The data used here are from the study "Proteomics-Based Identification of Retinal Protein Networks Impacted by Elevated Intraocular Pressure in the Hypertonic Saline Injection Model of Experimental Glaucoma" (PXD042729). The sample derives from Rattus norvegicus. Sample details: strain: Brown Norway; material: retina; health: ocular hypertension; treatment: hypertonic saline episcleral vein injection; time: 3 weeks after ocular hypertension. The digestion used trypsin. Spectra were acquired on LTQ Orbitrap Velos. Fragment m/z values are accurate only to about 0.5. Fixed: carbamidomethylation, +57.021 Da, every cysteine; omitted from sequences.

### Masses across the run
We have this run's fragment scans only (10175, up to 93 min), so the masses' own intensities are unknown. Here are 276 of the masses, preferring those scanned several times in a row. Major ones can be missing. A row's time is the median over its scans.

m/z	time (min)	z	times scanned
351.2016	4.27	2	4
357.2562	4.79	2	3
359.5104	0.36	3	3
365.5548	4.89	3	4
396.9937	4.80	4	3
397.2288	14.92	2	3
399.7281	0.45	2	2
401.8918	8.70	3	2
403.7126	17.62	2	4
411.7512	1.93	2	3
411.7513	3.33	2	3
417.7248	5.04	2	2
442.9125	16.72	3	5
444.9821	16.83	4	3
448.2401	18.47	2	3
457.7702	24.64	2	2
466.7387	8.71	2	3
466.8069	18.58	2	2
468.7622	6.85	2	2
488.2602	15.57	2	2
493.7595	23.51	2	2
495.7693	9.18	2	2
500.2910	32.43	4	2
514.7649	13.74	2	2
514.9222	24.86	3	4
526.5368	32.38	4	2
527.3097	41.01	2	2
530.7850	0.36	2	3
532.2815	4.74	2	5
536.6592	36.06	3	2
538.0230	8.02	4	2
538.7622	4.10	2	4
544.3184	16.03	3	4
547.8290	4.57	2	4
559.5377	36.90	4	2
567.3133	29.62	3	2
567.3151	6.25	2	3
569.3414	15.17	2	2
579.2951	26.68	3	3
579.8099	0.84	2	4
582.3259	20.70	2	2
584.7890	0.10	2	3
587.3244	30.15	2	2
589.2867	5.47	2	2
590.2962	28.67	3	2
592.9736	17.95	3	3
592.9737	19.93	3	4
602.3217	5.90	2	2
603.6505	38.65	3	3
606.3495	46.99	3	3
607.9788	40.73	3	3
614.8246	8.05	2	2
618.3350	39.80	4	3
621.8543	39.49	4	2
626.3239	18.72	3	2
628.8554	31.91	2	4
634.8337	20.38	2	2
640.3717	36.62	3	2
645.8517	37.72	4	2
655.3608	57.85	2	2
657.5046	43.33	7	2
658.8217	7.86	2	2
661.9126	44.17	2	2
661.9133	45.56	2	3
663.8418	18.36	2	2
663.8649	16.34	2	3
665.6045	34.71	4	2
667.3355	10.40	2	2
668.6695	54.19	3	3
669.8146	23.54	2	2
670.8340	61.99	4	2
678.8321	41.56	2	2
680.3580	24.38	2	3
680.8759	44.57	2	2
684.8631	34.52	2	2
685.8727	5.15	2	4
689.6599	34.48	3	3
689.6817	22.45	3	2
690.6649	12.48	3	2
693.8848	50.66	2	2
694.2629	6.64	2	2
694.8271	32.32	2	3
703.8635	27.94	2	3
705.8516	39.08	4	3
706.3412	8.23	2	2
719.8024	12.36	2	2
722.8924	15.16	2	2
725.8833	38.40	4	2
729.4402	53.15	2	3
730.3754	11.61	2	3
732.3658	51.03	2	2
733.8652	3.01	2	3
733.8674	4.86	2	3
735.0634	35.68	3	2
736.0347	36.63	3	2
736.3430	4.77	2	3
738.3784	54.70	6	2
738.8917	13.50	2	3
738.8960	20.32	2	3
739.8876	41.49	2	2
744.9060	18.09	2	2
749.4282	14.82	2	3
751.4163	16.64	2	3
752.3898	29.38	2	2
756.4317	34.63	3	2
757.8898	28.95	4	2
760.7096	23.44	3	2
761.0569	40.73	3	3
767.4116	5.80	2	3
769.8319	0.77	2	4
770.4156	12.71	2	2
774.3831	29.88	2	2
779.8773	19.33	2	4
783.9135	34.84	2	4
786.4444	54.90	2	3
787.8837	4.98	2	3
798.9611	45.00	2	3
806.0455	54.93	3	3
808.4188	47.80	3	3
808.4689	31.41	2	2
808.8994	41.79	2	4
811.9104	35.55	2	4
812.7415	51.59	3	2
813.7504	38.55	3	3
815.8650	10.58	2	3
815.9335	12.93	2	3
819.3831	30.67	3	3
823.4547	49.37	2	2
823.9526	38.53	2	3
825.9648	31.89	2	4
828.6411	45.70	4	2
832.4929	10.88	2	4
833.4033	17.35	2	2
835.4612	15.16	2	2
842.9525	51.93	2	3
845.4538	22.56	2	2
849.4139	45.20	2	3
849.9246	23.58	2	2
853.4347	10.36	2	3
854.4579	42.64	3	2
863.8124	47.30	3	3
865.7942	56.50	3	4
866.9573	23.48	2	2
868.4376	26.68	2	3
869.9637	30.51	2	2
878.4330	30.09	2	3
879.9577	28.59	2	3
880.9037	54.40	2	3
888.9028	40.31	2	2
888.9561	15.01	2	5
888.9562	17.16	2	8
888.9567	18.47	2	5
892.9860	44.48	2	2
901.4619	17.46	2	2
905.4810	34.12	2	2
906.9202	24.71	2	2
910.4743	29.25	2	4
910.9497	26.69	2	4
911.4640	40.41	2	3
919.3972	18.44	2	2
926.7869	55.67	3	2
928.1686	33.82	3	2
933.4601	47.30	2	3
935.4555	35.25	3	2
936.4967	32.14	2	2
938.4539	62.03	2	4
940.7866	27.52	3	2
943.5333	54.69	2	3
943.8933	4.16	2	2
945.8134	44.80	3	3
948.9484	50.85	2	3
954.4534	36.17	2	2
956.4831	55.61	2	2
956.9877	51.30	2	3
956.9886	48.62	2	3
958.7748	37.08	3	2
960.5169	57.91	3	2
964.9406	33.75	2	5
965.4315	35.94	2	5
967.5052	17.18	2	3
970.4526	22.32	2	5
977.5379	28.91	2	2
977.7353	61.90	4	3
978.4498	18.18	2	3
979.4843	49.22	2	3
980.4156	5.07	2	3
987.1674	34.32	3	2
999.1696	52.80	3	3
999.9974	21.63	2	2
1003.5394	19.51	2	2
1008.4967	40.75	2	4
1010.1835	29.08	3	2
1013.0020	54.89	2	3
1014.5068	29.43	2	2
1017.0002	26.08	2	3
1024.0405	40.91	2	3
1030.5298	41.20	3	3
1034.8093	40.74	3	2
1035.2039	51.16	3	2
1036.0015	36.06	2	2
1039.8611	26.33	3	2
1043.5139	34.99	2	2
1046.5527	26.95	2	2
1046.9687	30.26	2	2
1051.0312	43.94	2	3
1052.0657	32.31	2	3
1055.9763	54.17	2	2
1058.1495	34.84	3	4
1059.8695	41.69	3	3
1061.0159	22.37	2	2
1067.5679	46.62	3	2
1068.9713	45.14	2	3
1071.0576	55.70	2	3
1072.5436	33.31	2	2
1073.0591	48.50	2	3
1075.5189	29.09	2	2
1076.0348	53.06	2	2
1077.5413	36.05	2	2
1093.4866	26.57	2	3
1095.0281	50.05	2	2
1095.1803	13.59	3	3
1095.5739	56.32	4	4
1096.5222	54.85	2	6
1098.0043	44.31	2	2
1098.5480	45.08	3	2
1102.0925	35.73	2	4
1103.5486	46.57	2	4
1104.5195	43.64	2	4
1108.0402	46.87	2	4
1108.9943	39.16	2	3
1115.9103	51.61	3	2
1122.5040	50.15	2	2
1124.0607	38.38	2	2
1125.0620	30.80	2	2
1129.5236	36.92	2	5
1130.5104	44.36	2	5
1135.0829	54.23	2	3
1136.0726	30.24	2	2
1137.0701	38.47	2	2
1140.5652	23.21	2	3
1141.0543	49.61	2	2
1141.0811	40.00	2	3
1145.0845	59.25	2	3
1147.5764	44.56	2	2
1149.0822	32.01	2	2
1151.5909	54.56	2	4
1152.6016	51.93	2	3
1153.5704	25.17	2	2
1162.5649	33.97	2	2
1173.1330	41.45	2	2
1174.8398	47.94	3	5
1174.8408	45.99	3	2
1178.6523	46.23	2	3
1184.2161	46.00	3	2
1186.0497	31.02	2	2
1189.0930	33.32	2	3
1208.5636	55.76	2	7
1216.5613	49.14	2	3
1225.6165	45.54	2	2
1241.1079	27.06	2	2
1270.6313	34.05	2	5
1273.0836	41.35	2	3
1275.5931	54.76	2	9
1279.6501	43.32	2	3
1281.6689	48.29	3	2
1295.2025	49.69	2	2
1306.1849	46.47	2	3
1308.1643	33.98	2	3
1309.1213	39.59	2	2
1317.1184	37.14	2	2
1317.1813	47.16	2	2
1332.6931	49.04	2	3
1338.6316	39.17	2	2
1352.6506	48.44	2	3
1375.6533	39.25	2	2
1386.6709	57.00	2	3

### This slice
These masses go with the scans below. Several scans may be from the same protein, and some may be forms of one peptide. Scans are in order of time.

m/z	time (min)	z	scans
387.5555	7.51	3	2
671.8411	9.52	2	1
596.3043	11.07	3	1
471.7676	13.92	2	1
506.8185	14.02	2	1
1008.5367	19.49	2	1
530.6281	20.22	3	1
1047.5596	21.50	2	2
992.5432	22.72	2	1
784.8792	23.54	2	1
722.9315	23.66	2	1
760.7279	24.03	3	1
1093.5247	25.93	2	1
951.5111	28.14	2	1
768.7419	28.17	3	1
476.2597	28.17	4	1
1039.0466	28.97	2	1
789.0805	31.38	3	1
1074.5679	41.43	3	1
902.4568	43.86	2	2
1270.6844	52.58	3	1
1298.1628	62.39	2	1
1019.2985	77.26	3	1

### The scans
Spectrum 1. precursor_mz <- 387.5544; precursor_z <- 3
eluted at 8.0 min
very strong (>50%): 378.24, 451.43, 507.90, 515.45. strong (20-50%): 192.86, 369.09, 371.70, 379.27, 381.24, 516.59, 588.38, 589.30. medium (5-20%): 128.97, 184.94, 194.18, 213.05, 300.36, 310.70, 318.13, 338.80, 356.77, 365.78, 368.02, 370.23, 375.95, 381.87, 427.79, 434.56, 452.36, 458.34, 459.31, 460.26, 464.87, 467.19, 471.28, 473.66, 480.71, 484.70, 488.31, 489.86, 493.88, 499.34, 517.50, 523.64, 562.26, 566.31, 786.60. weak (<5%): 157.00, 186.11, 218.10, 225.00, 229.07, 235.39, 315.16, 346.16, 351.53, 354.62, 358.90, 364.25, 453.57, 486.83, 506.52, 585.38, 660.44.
What each peak is: 515.45 = y8 2+ | 451.43 = y7 2+ or b7 2+ | 378.24 = b6-H2O 2+ | 507.90 = b8 2+ | 128.97 = y1-H2O | 786.60 = y6
Peptide call: MKDRLEQLK
Probability correct: 0.70
Protein: Syntaxin-3 (Stx3, Q08849), if the peptide is right

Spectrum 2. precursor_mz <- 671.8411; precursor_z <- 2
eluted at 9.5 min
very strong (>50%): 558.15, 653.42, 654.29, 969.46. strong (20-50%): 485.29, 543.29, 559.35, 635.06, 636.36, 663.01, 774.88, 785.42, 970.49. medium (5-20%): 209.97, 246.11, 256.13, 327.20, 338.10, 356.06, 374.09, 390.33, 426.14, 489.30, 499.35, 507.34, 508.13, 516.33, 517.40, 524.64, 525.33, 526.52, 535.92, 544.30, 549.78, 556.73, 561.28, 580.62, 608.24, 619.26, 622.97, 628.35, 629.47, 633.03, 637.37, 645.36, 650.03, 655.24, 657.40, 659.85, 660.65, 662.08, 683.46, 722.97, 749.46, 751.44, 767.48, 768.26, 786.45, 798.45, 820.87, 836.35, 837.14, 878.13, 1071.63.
What each peak is: 969.46 = y10 | 558.15 = b7 or y6 | 663.01 = prec-H2O 2+ | 485.29 = y10 2+ | 970.49 = y10 M+1 | 785.42 = y8 | 535.92 = y11 2+ | 374.09 = b5 | 657.40 = y7 | 786.45 = y8 M+1 | 356.06 = b5-H2O
Peptide call: GGASTPSQVPAGGTR
Probability correct: 0.90
Protein: Sterile alpha motif domain containing 11 (Samd11, D3ZMX5)

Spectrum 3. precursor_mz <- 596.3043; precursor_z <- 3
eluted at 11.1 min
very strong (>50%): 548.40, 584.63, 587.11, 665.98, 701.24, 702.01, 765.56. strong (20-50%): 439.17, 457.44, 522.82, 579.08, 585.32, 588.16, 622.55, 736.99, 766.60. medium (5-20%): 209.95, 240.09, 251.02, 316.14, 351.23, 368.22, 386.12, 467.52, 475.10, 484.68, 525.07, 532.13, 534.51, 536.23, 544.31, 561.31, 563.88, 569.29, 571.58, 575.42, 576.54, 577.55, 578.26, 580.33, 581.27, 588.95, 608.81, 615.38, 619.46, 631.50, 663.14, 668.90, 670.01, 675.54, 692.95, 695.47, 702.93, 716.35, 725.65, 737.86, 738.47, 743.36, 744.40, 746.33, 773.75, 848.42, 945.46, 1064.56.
What each peak is: 701.24 = y13 2+ | 765.56 = y15 2+ | 665.98 = y12 2+ | 587.11 = y10 2+ | 548.40 = y16 3+ | 622.55 = y11 2+ | 457.44 = b6 | 522.82 = y9 2+ | 736.99 = y14 2+ | 439.17 = b6-H2O | 386.12 = b5 | 544.31 = b7 | 743.36 = b9 | 615.38 = b8 | 240.09 = b3-H2O | 368.22 = b5-H2O | 744.40 = b9 M+1
Peptide call: GSLGAASAQPSEPKETTR
Probability correct: 0.90
Protein: Sterile alpha motif domain containing 11 (Samd11, D3ZMX5)

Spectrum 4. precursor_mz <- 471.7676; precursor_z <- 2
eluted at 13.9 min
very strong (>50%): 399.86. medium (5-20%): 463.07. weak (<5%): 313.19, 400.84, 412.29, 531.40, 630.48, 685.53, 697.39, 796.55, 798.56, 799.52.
What each peak is: 399.86 = y8 2+ | 463.07 = prec-H2O 2+ | 630.48 = y6 | 412.29 = b5 | 798.56 = y8 | 531.40 = y5 | 796.55 = b9 | 697.39 = b8 | 799.52 = y8 M+1 | 313.19 = b4
Peptide call: GSPAVDVAVK
Probability correct: 0.99
Protein: Transthyretin (Ttr, P02767)

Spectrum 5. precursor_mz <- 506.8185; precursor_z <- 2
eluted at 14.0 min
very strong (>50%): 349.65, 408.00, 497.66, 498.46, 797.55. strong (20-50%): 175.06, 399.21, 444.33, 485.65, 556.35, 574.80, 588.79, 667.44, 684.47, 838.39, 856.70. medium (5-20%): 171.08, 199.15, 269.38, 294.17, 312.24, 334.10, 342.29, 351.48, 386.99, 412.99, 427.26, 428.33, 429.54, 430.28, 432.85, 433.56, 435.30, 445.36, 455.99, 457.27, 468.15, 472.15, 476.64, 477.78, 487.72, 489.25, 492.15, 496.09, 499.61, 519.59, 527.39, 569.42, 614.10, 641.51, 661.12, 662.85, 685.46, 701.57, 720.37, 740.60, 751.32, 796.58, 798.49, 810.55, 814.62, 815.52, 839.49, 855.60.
What each peak is: 497.66 = prec-H2O 2+ | 408.00 = y6 2+ | 838.39 = b7 | 175.06 = y1 | 444.33 = y3 | 839.49 = b7 M+1 | 457.27 = y7 2+ | 351.48 = y5 2+ | 199.15 = b2 | 294.17 = b3-H2O | 171.08 = a2 | 427.26 = y3-NH3 | 814.62 = y6 | 569.42 = b5 | 796.58 = y6-H2O | 312.24 = b3 | 701.57 = y5
Peptide call: VVLQELRR
Probability correct: 0.70
Protein: Ubiquitin-conjugating enzyme E2 variant 2 (Ube2v2, Q7M767), if the peptide is right

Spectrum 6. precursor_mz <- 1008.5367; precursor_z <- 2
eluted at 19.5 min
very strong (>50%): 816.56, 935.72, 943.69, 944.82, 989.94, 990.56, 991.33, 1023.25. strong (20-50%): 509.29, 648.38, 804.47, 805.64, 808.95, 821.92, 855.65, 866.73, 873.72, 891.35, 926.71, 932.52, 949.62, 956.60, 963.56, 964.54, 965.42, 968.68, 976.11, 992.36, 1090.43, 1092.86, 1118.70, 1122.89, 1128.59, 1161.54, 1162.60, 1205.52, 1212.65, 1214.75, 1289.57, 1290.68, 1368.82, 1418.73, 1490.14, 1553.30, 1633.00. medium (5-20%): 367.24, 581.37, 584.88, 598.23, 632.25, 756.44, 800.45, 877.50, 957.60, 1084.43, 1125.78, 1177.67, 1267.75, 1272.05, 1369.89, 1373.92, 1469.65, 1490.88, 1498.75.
What each peak is: 935.72 = b19 2+ | 816.56 = y16 2+ | 804.47 = y8 | 1289.57 = y12 | 1418.73 = y13 | 1161.54 = y11 | 1212.65 = b12 | 648.38 = y6 | 1290.68 = y12 M+1 | 1368.82 = b14 | 509.29 = b6-H2O | 932.52 = y9 | 956.60 = b10 | 1162.60 = y11 M+1 | 805.64 = y8 M+1 | 855.65 = b9 | 1369.89 = b14 M+1 | 581.37 = y11 2+ or b7-NH3 | 598.23 = b7 | 1084.43 = b11 | 1469.65 = b15 | 367.24 = b4-H2O | 957.60 = b10 M+1
Peptide call: EGVVAAAEKTKQGVTEAAEK
Probability correct: 0.99
Protein: Beta-synuclein (Sncb, Q63754)

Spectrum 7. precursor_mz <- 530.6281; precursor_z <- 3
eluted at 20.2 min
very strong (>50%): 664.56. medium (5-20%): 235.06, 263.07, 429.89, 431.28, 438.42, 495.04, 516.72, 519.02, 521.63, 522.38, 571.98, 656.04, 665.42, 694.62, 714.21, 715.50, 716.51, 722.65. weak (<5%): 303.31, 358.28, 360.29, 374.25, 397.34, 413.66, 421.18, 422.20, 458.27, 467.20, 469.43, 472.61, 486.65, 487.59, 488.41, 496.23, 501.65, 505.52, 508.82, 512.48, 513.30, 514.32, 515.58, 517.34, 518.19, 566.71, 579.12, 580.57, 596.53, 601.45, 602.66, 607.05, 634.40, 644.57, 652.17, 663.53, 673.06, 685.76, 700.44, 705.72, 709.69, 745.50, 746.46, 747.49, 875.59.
What each peak is: 664.56 = y12 2+ | 715.50 = y7 | 438.42 = b7 2+ | 722.65 = b13 2+ | 263.07 = b2 | 716.51 = y7 M+1 | 431.28 = y4 | 747.49 = b6 | 601.45 = y6 | 358.28 = y7 2+ | 634.40 = b5 | 303.31 = y3 | 875.59 = b7
Peptide call: YVNKEIQNAVQGVK
Probability correct: 0.99
Protein: Clusterin (Clu, P05371)

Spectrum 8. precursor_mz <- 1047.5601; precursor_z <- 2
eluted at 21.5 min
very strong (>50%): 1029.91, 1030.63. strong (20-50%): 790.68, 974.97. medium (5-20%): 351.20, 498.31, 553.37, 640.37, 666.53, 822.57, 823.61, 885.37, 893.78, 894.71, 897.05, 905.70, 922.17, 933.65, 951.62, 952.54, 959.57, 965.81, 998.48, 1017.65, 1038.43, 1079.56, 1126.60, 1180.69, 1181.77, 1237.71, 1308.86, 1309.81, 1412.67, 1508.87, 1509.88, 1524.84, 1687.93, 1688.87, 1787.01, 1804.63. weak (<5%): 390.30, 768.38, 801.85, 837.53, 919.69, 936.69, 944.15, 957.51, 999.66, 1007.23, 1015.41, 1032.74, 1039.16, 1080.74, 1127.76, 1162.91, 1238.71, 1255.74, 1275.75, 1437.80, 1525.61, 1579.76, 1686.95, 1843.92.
What each peak is: 974.97 = b19 2+ or y19-H2O 2+ | 790.68 = y15 2+ | 1308.86 = y12 | 822.57 = y8 | 951.62 = y9 | 1180.69 = y11 | 823.61 = y8 M+1 | 1126.60 = b11-NH3 | 1079.56 = y10 | 1787.01 = b17-NH3 | 1038.43 = prec-H2O 2+ | 1309.81 = y12 M+1 | 933.65 = y9-H2O | 640.37 = b7-NH3 | 1688.87 = b16-NH3 M+1 | 1508.87 = y14 | 553.37 = y5 | 666.53 = y6 | 1687.93 = b16-NH3 | 1181.77 = y11 M+1 | 1524.84 = b15-NH3 | 952.54 = y9 M+1 | 998.48 = b10-NH3 | 905.70 = y17 2+ | 498.31 = b5-NH3 | 1255.74 = b12-NH3 | 1437.80 = y13 | 1686.95 = b16-H2O | 768.38 = b8-H2O | 1127.76 = b11-NH3 M+1 | 1080.74 = y10 M+1 | 390.30 = y4 | 1843.92 = b18-NH3 | 999.66 = b10-NH3 M+1
Peptide call: QGVTEAAEKTKEGVLYVGSK
Probability correct: 0.99
Protein: Beta-synuclein (Sncb, Q63754)

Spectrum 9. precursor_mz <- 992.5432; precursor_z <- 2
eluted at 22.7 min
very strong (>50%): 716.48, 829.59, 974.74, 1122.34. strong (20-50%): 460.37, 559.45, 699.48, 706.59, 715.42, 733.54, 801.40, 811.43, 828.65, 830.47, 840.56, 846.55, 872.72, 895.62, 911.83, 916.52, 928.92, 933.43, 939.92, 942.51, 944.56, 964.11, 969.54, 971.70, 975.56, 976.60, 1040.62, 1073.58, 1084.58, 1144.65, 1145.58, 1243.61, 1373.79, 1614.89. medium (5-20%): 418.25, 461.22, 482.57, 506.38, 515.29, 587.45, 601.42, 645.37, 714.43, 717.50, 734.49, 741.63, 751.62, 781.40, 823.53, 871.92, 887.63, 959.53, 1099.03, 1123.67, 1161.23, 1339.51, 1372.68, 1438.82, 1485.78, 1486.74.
What each peak is: 928.92 = y17 2+ | 1144.65 = y11 | 944.56 = y9 | 1073.58 = y10 | 840.56 = b7 | 1040.62 = b9 | 1243.61 = y12 | 1614.89 = y15 | 645.37 = y5 | 1485.78 = y14 | 887.63 = y8 | 1372.68 = y13 | 1486.74 = y14 M+1 | 871.92 = y16 2+ | 741.63 = b6 | 1438.82 = b14 | 823.53 = b7-NH3
Peptide call: KLKELEVAEGGGQVELER
Probability correct: 0.99
Protein: Hsp90 co-chaperone Cdc37 (Cdc37, Q63692)

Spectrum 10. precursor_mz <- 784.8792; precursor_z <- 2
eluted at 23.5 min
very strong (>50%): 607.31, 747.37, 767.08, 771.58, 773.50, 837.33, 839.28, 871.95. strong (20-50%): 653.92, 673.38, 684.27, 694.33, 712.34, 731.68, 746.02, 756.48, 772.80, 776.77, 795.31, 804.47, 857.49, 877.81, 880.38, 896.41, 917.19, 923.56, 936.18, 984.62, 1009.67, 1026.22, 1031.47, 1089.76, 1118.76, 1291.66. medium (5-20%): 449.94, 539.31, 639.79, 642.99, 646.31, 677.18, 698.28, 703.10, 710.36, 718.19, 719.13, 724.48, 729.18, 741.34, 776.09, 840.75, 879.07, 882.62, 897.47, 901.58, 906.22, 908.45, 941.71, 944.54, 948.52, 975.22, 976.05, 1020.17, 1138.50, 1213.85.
What each peak is: 607.31 = y5 | 1009.67 = y9 | 896.41 = y8 | 673.38 = b6 | 694.33 = y6 | 1291.66 = b12 | 795.31 = y7 | 857.49 = b8-H2O | 1031.47 = b10-H2O | 776.09 = prec-H2O 2+ | 1138.50 = y10 | 944.54 = b9-H2O | 897.47 = y8 M+1 | 741.34 = y13 2+
Peptide call: STIEEITTSSNQKM
Probability correct: 0.99
Protein: a variant or close relative of Alpha-internexin (Ina, P23565)

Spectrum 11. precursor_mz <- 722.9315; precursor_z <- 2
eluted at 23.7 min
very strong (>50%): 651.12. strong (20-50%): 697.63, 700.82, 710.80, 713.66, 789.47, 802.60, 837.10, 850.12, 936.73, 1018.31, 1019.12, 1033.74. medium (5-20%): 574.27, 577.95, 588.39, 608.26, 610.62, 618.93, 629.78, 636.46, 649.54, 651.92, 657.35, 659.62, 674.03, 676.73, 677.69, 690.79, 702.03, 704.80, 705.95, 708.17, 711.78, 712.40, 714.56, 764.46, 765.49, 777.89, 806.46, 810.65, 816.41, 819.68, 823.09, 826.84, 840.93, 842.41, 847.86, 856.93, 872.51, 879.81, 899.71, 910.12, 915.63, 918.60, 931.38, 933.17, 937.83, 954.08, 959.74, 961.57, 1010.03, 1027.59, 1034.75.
What each peak is: 651.12 = y12 2+ | 1033.74 = y9 | 649.54 = y5 | 918.60 = y8 | 819.68 = y7 | 1034.75 = y9 M+1
Peptide call: GSPAVDVAVKVFKK
Probability correct: 0.90
Protein: Transthyretin (Ttr, P02767)

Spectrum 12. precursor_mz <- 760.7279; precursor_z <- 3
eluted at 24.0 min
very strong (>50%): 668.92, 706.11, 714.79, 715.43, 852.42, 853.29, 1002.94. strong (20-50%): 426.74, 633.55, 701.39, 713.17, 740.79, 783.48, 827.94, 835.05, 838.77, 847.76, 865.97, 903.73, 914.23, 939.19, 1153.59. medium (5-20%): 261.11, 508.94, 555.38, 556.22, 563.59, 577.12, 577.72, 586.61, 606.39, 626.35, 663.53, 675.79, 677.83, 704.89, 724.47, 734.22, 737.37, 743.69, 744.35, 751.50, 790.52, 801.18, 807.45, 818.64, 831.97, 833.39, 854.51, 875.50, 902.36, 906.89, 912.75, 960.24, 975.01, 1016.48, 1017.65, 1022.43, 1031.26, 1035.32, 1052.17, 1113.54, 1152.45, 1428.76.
What each peak is: 852.42 = y8 | 1002.94 = y18 2+ | 714.79 = b12 2+ | 853.29 = y8 M+1 | 706.11 = b12-H2O 2+ | 668.92 = y18 3+ | 838.77 = y15 2+ | 633.55 = b11 2+ | 827.94 = b14 2+ | 426.74 = y8 2+ | 555.38 = y5 | 626.35 = y6 | 902.36 = y16 2+ | 737.37 = y7-H2O | 724.47 = y13 2+ | 1428.76 = b12 | 833.39 = b7
Peptide call: IYSLKVECGSKYPEAPPSVR
Probability correct: 0.99
Protein: Ubiquitin-conjugating enzyme E2 variant 2 (Ube2v2, Q7M767)

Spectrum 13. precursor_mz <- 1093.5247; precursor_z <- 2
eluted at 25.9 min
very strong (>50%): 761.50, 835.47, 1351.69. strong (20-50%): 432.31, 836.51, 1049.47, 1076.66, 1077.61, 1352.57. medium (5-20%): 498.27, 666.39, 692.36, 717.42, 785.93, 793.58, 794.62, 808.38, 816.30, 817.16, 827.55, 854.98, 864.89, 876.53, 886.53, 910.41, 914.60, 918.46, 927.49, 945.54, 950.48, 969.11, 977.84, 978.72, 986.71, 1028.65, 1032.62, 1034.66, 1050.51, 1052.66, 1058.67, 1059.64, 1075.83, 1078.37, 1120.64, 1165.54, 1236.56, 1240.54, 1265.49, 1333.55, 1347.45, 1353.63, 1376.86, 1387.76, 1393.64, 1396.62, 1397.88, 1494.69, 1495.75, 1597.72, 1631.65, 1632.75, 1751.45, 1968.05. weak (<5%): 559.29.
What each peak is: 835.47 = y7 | 1351.69 = b12 | 836.51 = y7 M+1 | 1049.47 = y9 | 1352.57 = b12 M+1 | 986.71 = y17 2+ | 1050.51 = y9 M+1 | 1494.69 = y13 | 1495.75 = y13 M+1 | 1265.49 = y11 | 950.48 = y8 | 1631.65 = y14 | 1393.64 = y12 | 1333.55 = b12-H2O | 1632.75 = y14 M+1 | 1032.62 = y9-NH3 | 692.36 = b6 | 1236.56 = b11 | 1120.64 = b10-NH3 | 793.58 = b7
Peptide call: VDQVLHTQTDVDPAEEYAR
Probability correct: 0.90
Protein: Thimet oligopeptidase (Thop1, P24155)

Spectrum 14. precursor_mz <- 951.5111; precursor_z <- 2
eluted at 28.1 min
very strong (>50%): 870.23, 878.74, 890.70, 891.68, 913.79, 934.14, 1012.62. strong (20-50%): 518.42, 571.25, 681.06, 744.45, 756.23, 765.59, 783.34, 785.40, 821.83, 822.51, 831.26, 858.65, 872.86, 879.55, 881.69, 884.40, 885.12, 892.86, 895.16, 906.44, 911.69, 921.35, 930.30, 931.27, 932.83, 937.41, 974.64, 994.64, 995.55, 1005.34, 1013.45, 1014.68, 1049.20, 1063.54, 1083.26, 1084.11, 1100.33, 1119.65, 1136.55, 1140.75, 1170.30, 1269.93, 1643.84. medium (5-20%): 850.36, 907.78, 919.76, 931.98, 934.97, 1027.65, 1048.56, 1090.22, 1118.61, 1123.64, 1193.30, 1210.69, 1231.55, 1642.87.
What each peak is: 878.74 = b15 2+ | 1012.62 = b9 | 890.70 = y7 | 895.16 = y15 2+ | 1140.75 = y9 | 1013.45 = b9 M+1 | 744.45 = b7-H2O | 571.25 = y9 2+ | 1269.93 = y10 | 995.55 = b9-NH3 | 994.64 = b9-H2O | 518.42 = y4-H2O | 1210.69 = a11 | 1642.87 = b14 | 1027.65 = y8
Peptide call: LGGQNYELHPEKYILK
Probability correct: 0.99
Protein: Cathepsin D (Ctsd, P24268)

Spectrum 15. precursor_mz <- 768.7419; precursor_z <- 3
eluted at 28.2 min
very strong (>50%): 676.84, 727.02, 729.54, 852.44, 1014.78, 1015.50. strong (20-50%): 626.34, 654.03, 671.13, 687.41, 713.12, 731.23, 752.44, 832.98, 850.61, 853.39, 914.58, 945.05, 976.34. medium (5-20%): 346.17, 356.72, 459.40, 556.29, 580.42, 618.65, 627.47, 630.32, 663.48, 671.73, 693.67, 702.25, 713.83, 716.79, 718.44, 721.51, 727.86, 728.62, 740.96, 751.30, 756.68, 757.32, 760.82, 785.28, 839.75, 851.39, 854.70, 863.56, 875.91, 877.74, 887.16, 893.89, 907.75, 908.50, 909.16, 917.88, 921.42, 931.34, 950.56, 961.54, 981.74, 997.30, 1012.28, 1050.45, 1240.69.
What each peak is: 852.44 = y8 | 1015.50 = y9 | 1014.78 = y18 2+ | 727.02 = b12 2+ | 676.84 = y18 3+ | 729.54 = y13 2+ | 914.58 = y16 2+ | 853.39 = y8 M+1 | 850.61 = y15 2+ | 626.34 = y6 | 731.23 = y19 3+ | 875.91 = b15 2+ | 718.44 = b6 | 627.47 = y6 M+1 | 1240.69 = y11 | 346.17 = b3-H2O
Peptide call: IYSLKIECGPKYPEAPPSVR
Probability correct: 0.99
Protein: a variant or close relative of Ubiquitin-conjugating enzyme E2 variant 2 (Ube2v2, Q7M767)

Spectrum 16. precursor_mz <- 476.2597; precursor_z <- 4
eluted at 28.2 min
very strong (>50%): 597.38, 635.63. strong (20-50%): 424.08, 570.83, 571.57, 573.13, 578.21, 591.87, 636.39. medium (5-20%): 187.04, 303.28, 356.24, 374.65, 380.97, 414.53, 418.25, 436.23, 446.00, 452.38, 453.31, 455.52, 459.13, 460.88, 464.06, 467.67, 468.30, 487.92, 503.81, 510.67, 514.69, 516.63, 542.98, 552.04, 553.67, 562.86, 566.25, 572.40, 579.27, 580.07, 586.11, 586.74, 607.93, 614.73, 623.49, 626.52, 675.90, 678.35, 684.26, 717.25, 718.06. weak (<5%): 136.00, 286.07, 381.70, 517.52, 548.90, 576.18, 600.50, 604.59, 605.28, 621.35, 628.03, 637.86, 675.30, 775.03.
What each peak is: 635.63 = y10 2+ | 597.38 = y15 3+ | 578.21 = y14 3+ | 424.08 = y10 3+ | 570.83 = y9 2+ | 626.52 = y10-H2O 2+ | 453.31 = b5-NH3 | 446.00 = y7 2+ | 136.00 = immonium Y
Peptide call: LGGQNYELHPEKYILK
Probability correct: 0.99
Protein: Cathepsin D (Ctsd, P24268)

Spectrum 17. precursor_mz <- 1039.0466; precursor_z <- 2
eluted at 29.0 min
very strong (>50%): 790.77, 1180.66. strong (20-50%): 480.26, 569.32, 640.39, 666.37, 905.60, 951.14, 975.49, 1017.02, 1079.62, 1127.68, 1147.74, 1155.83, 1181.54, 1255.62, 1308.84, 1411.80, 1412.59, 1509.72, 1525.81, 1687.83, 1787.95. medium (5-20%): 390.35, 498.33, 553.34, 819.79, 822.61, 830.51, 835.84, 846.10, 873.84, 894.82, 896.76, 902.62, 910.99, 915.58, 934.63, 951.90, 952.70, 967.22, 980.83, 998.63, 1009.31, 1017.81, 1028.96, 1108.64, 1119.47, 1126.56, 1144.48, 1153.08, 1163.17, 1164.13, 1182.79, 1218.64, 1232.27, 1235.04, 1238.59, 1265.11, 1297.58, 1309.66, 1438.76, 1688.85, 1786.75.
Compared with scan 8, the neutral mass is about 17.03 Da lighter. Shared peaks include that scan's y5, y6, y8, y10, y11, y12, y15 2+ and y17 2+.
What each peak is: 790.77 = y15 2+ | 1180.66 = y11 | 1308.84 = y12 | 1079.62 = y10 | 640.39 = b7 | 569.32 = b6 | 666.37 = y6 | 1687.83 = b16 | 905.60 = y17 2+ | 480.26 = b5-H2O | 1181.54 = y11 M+1 | 1255.62 = b12 | 1411.80 = b14 | 1238.59 = b12-NH3 | 1309.66 = y12 M+1 | 1108.64 = b11-H2O | 498.33 = b5 | 553.34 = y5 | 822.61 = y8 | 1126.56 = b11 | 998.63 = b10 | 390.35 = y4 | 1688.85 = b16 M+1
Peptide call: (pyro)-QGVTEAAEKTKEGVLYVGSK
Probability correct: 0.99
Protein: Beta-synuclein (Sncb, Q63754)

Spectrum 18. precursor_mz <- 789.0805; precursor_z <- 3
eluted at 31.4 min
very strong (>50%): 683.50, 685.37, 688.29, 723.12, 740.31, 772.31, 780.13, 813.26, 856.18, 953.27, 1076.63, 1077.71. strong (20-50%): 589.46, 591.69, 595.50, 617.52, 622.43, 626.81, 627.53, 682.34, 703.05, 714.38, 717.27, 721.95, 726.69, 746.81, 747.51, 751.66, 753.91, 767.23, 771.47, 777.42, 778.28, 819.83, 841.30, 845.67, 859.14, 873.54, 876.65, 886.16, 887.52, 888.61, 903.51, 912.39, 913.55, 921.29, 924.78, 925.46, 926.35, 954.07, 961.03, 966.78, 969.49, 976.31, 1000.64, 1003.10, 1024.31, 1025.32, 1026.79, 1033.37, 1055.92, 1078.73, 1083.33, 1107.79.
What each peak is: 683.50 = b14 2+ | 953.27 = y19 2+ | 856.18 = y17 2+ | 746.81 = y15 2+ | 1026.79 = y20 2+ | 1000.64 = y9 | 1033.37 = b20 2+ | 924.78 = y18 2+ | 626.81 = b13 2+ | 751.66 = y22 3+ | 887.52 = y8 | 976.31 = b19 2+ | 912.39 = b9-H2O or b18 2+ | 819.83 = b16 2+ | 969.49 = b10-H2O | 873.54 = b8 | 1083.33 = y21 2+
Peptide call: ISIFGHSMGGHGALICALKNPGK
Probability correct: 0.99
Protein: S-formylglutathione hydrolase (Esd, B0BNE5)

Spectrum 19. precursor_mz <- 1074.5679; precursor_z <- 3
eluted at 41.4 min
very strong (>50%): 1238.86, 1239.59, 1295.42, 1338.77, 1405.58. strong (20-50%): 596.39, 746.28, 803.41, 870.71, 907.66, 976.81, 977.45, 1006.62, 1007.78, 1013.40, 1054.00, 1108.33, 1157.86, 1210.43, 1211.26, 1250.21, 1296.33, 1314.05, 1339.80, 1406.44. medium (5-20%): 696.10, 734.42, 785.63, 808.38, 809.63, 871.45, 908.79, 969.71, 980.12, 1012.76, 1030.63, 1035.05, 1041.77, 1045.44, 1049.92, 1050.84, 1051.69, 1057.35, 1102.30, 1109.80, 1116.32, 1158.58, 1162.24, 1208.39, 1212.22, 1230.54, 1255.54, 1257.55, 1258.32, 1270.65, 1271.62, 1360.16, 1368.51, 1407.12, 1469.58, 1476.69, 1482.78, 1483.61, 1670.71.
What each peak is: 1238.86 = y23 2+ | 1405.58 = y26 2+ | 1338.77 = y13 | 1295.42 = y24 2+ | 976.81 = y18 2+ | 1210.43 = y22 2+ | 1006.62 = y10 | 596.39 = y6 | 803.41 = b8 | 746.28 = b7 | 1339.80 = y13 M+1 | 907.66 = y9 | 1007.78 = y10 M+1 | 1314.05 = b24 2+ | 870.71 = y16 2+ | 980.12 = y27 3+ | 808.38 = y8 | 1257.55 = b23 2+ | 1270.65 = b12 | 1469.58 = y27 2+ | 1482.78 = b14 | 908.79 = y9 M+1
Peptide call: ANVKGYLGPEQLPDCLKGCDVVVIPAGVPR
Probability correct: 0.99
Protein: Malate dehydrogenase, mitochondrial (Mdh2, P04636)

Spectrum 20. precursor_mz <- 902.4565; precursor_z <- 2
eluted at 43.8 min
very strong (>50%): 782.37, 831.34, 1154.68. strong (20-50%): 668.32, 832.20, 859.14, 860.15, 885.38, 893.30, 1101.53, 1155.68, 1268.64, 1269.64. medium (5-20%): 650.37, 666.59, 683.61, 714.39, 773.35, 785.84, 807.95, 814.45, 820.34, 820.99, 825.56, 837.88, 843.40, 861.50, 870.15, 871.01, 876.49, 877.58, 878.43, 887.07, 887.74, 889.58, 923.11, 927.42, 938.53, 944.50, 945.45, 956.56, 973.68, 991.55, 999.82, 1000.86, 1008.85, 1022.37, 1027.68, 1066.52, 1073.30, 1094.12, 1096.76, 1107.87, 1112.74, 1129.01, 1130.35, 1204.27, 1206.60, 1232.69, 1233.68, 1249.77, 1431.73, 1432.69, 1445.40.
What each peak is: 1154.68 = y9 | 831.34 = y6 | 832.20 = y6 M+1 | 1268.64 = y10 | 1155.68 = y9 M+1 | 668.32 = y5 | 1232.69 = b11-NH3 | 1431.73 = y11 | 944.50 = y7 | 956.56 = b9-NH3 | 650.37 = b6 | 1233.68 = b11-NH3 M+1 | 1249.77 = b11 | 1432.69 = y11 M+1 | 973.68 = b9 | 927.42 = y7-NH3 | 945.45 = y7 M+1 | 843.40 = b8-NH3
Peptide call: TASIYNPIIYIM(ox)M(ox)NK
Probability correct: 0.99
Protein: Rhodopsin (Rho, A6IL03)

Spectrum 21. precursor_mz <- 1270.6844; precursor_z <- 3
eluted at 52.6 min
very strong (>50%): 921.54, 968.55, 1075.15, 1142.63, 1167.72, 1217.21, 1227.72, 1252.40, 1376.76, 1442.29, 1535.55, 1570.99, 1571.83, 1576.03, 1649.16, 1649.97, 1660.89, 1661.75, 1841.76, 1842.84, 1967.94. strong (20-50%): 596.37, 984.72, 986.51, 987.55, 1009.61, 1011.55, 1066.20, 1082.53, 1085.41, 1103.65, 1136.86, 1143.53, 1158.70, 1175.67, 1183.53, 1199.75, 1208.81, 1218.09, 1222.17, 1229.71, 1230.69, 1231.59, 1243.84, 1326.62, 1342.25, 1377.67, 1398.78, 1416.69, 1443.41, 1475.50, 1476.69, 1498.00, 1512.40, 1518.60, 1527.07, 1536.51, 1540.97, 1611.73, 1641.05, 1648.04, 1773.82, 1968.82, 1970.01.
What each peak is: 1649.16 = y35 2+ | 1217.21 = b25 2+ | 1075.15 = b21 2+ | 1570.99 = y33 2+ | 1442.29 = y30 2+ | 1227.72 = y26 2+ | 1660.89 = y19 | 1376.76 = y15 | 1535.55 = y32 2+ | 1142.63 = y13 | 1167.72 = b24 2+ | 1576.03 = b33 2+ | 1661.75 = y19 M+1 | 1175.67 = y37 3+ | 1229.71 = y14 | 1377.67 = y15 M+1 | 1085.41 = y12 | 1103.65 = b22 2+ | 1342.25 = y28 2+ | 1143.53 = y13 M+1 | 1527.07 = y32-NH3 2+
Peptide call: EGVVQGVASVAEKTKEQASHLGGAVFSGAGNIAAATGLVK picked at isotope +1
Probability correct: 0.90
Protein: Beta-synuclein (Sncb, Q63754)

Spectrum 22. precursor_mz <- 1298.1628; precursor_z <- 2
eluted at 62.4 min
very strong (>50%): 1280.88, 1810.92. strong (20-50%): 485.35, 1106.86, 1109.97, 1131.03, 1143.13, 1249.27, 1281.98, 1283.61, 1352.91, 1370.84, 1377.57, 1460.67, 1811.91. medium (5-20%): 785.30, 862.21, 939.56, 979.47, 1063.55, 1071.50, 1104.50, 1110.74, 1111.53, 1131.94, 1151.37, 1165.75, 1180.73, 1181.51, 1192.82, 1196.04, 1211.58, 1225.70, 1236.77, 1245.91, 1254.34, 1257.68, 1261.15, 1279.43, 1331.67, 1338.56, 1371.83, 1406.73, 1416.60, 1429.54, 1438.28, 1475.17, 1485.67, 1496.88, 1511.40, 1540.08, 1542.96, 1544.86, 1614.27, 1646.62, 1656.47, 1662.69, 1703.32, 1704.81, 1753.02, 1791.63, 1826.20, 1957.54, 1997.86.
What each peak is: 1810.92 = y17 | 1811.91 = y17 M+1 | 485.35 = y5 | 1370.84 = y13 | 1371.83 = y13 M+1 | 1485.67 = b14 | 1997.86 = b19 | 1225.70 = b12 | 1257.68 = y12 | 785.30 = b8 | 1338.56 = b13 | 939.56 = y9
Peptide call: AEALDDGLPEDVLFGNLDLLPPSGK
Probability correct: 0.90
Protein: Cell cycle and apoptosis regulator 2 (Ccar2, F1LM55)

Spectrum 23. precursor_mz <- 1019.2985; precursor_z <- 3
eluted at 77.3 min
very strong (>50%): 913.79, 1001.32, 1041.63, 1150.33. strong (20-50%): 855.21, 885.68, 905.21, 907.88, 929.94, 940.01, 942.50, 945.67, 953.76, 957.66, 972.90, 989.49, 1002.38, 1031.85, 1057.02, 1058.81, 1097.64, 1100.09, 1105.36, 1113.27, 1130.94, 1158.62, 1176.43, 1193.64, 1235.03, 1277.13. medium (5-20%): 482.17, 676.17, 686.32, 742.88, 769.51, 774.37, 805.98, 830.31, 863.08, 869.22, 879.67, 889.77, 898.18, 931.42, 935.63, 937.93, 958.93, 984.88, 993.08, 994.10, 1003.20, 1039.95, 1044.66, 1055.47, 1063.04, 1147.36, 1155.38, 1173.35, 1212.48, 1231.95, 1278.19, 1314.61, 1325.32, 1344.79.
What each peak is: none made
Peptide call: unknown

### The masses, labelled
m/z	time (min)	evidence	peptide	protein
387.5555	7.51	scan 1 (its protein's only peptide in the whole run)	MKDRLEQLK (uncertain)	Stx3, if the peptide is right (rests on one peptide)
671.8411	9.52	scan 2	GGASTPSQVPAGGTR	Samd11
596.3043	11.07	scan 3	GSLGAASAQPSEPKETTR	Samd11
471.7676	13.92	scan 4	GSPAVDVAVK	Ttr
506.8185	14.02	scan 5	VVLQELRR (uncertain)	Ube2v2, if the peptide is right
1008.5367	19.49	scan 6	EGVVAAAEKTKQGVTEAAEK	Sncb
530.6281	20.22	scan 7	YVNKEIQNAVQGVK	Clu
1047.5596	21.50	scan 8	QGVTEAAEKTKEGVLYVGSK	Sncb
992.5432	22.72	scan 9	KLKELEVAEGGGQVELER	Cdc37
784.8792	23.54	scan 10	STIEEITTSSNQKM	a variant or close relative of Ina
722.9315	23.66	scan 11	GSPAVDVAVKVFKK	Ttr
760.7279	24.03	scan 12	IYSLKVECGSKYPEAPPSVR	Ube2v2
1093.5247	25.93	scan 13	VDQVLHTQTDVDPAEEYAR	Thop1
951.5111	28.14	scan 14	LGGQNYELHPEKYILK	Ctsd
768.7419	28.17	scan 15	IYSLKIECGPKYPEAPPSVR	a variant or close relative of Ube2v2
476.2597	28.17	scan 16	LGGQNYELHPEKYILK	Ctsd
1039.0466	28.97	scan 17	(pyro)-QGVTEAAEKTKEGVLYVGSK	Sncb
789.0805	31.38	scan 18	ISIFGHSMGGHGALICALKNPGK	Esd
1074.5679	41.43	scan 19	ANVKGYLGPEQLPDCLKGCDVVVIPAGVPR	Mdh2
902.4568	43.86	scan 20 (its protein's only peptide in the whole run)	TASIYNPIIYIM(ox)M(ox)NK	Rho (rests on one peptide)
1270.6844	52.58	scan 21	EGVVQGVASVAEKTKEQASHLGGAVFSGAGNIAAATGLVK picked at isotope +1	Sncb
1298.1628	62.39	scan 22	AEALDDGLPEDVLFGNLDLLPPSGK	Ccar2
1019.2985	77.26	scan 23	unknown	-

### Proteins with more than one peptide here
- Scans 2 and 3: 2 peptides of Sterile alpha motif domain containing 11 (Samd11, D3ZMX5). These scans cover residues 596-613 and 641-655 of its 846 residues.
- Scans 4 and 11: 2 peptides of Transthyretin (Ttr, P02767). These scans cover residues 42-55 of its 147 residues.
- Scans 6, 8, 17 and 21: 3 peptides of Beta-synuclein (Sncb, Q63754). These scans cover residues 13-43 and 46-85 of its 137 residues.
- Scans 12 and 15: 2 peptides of Ubiquitin-conjugating enzyme E2 variant 2 (Ube2v2, Q7M767) or of its close relatives. Scan 5 may belong here too.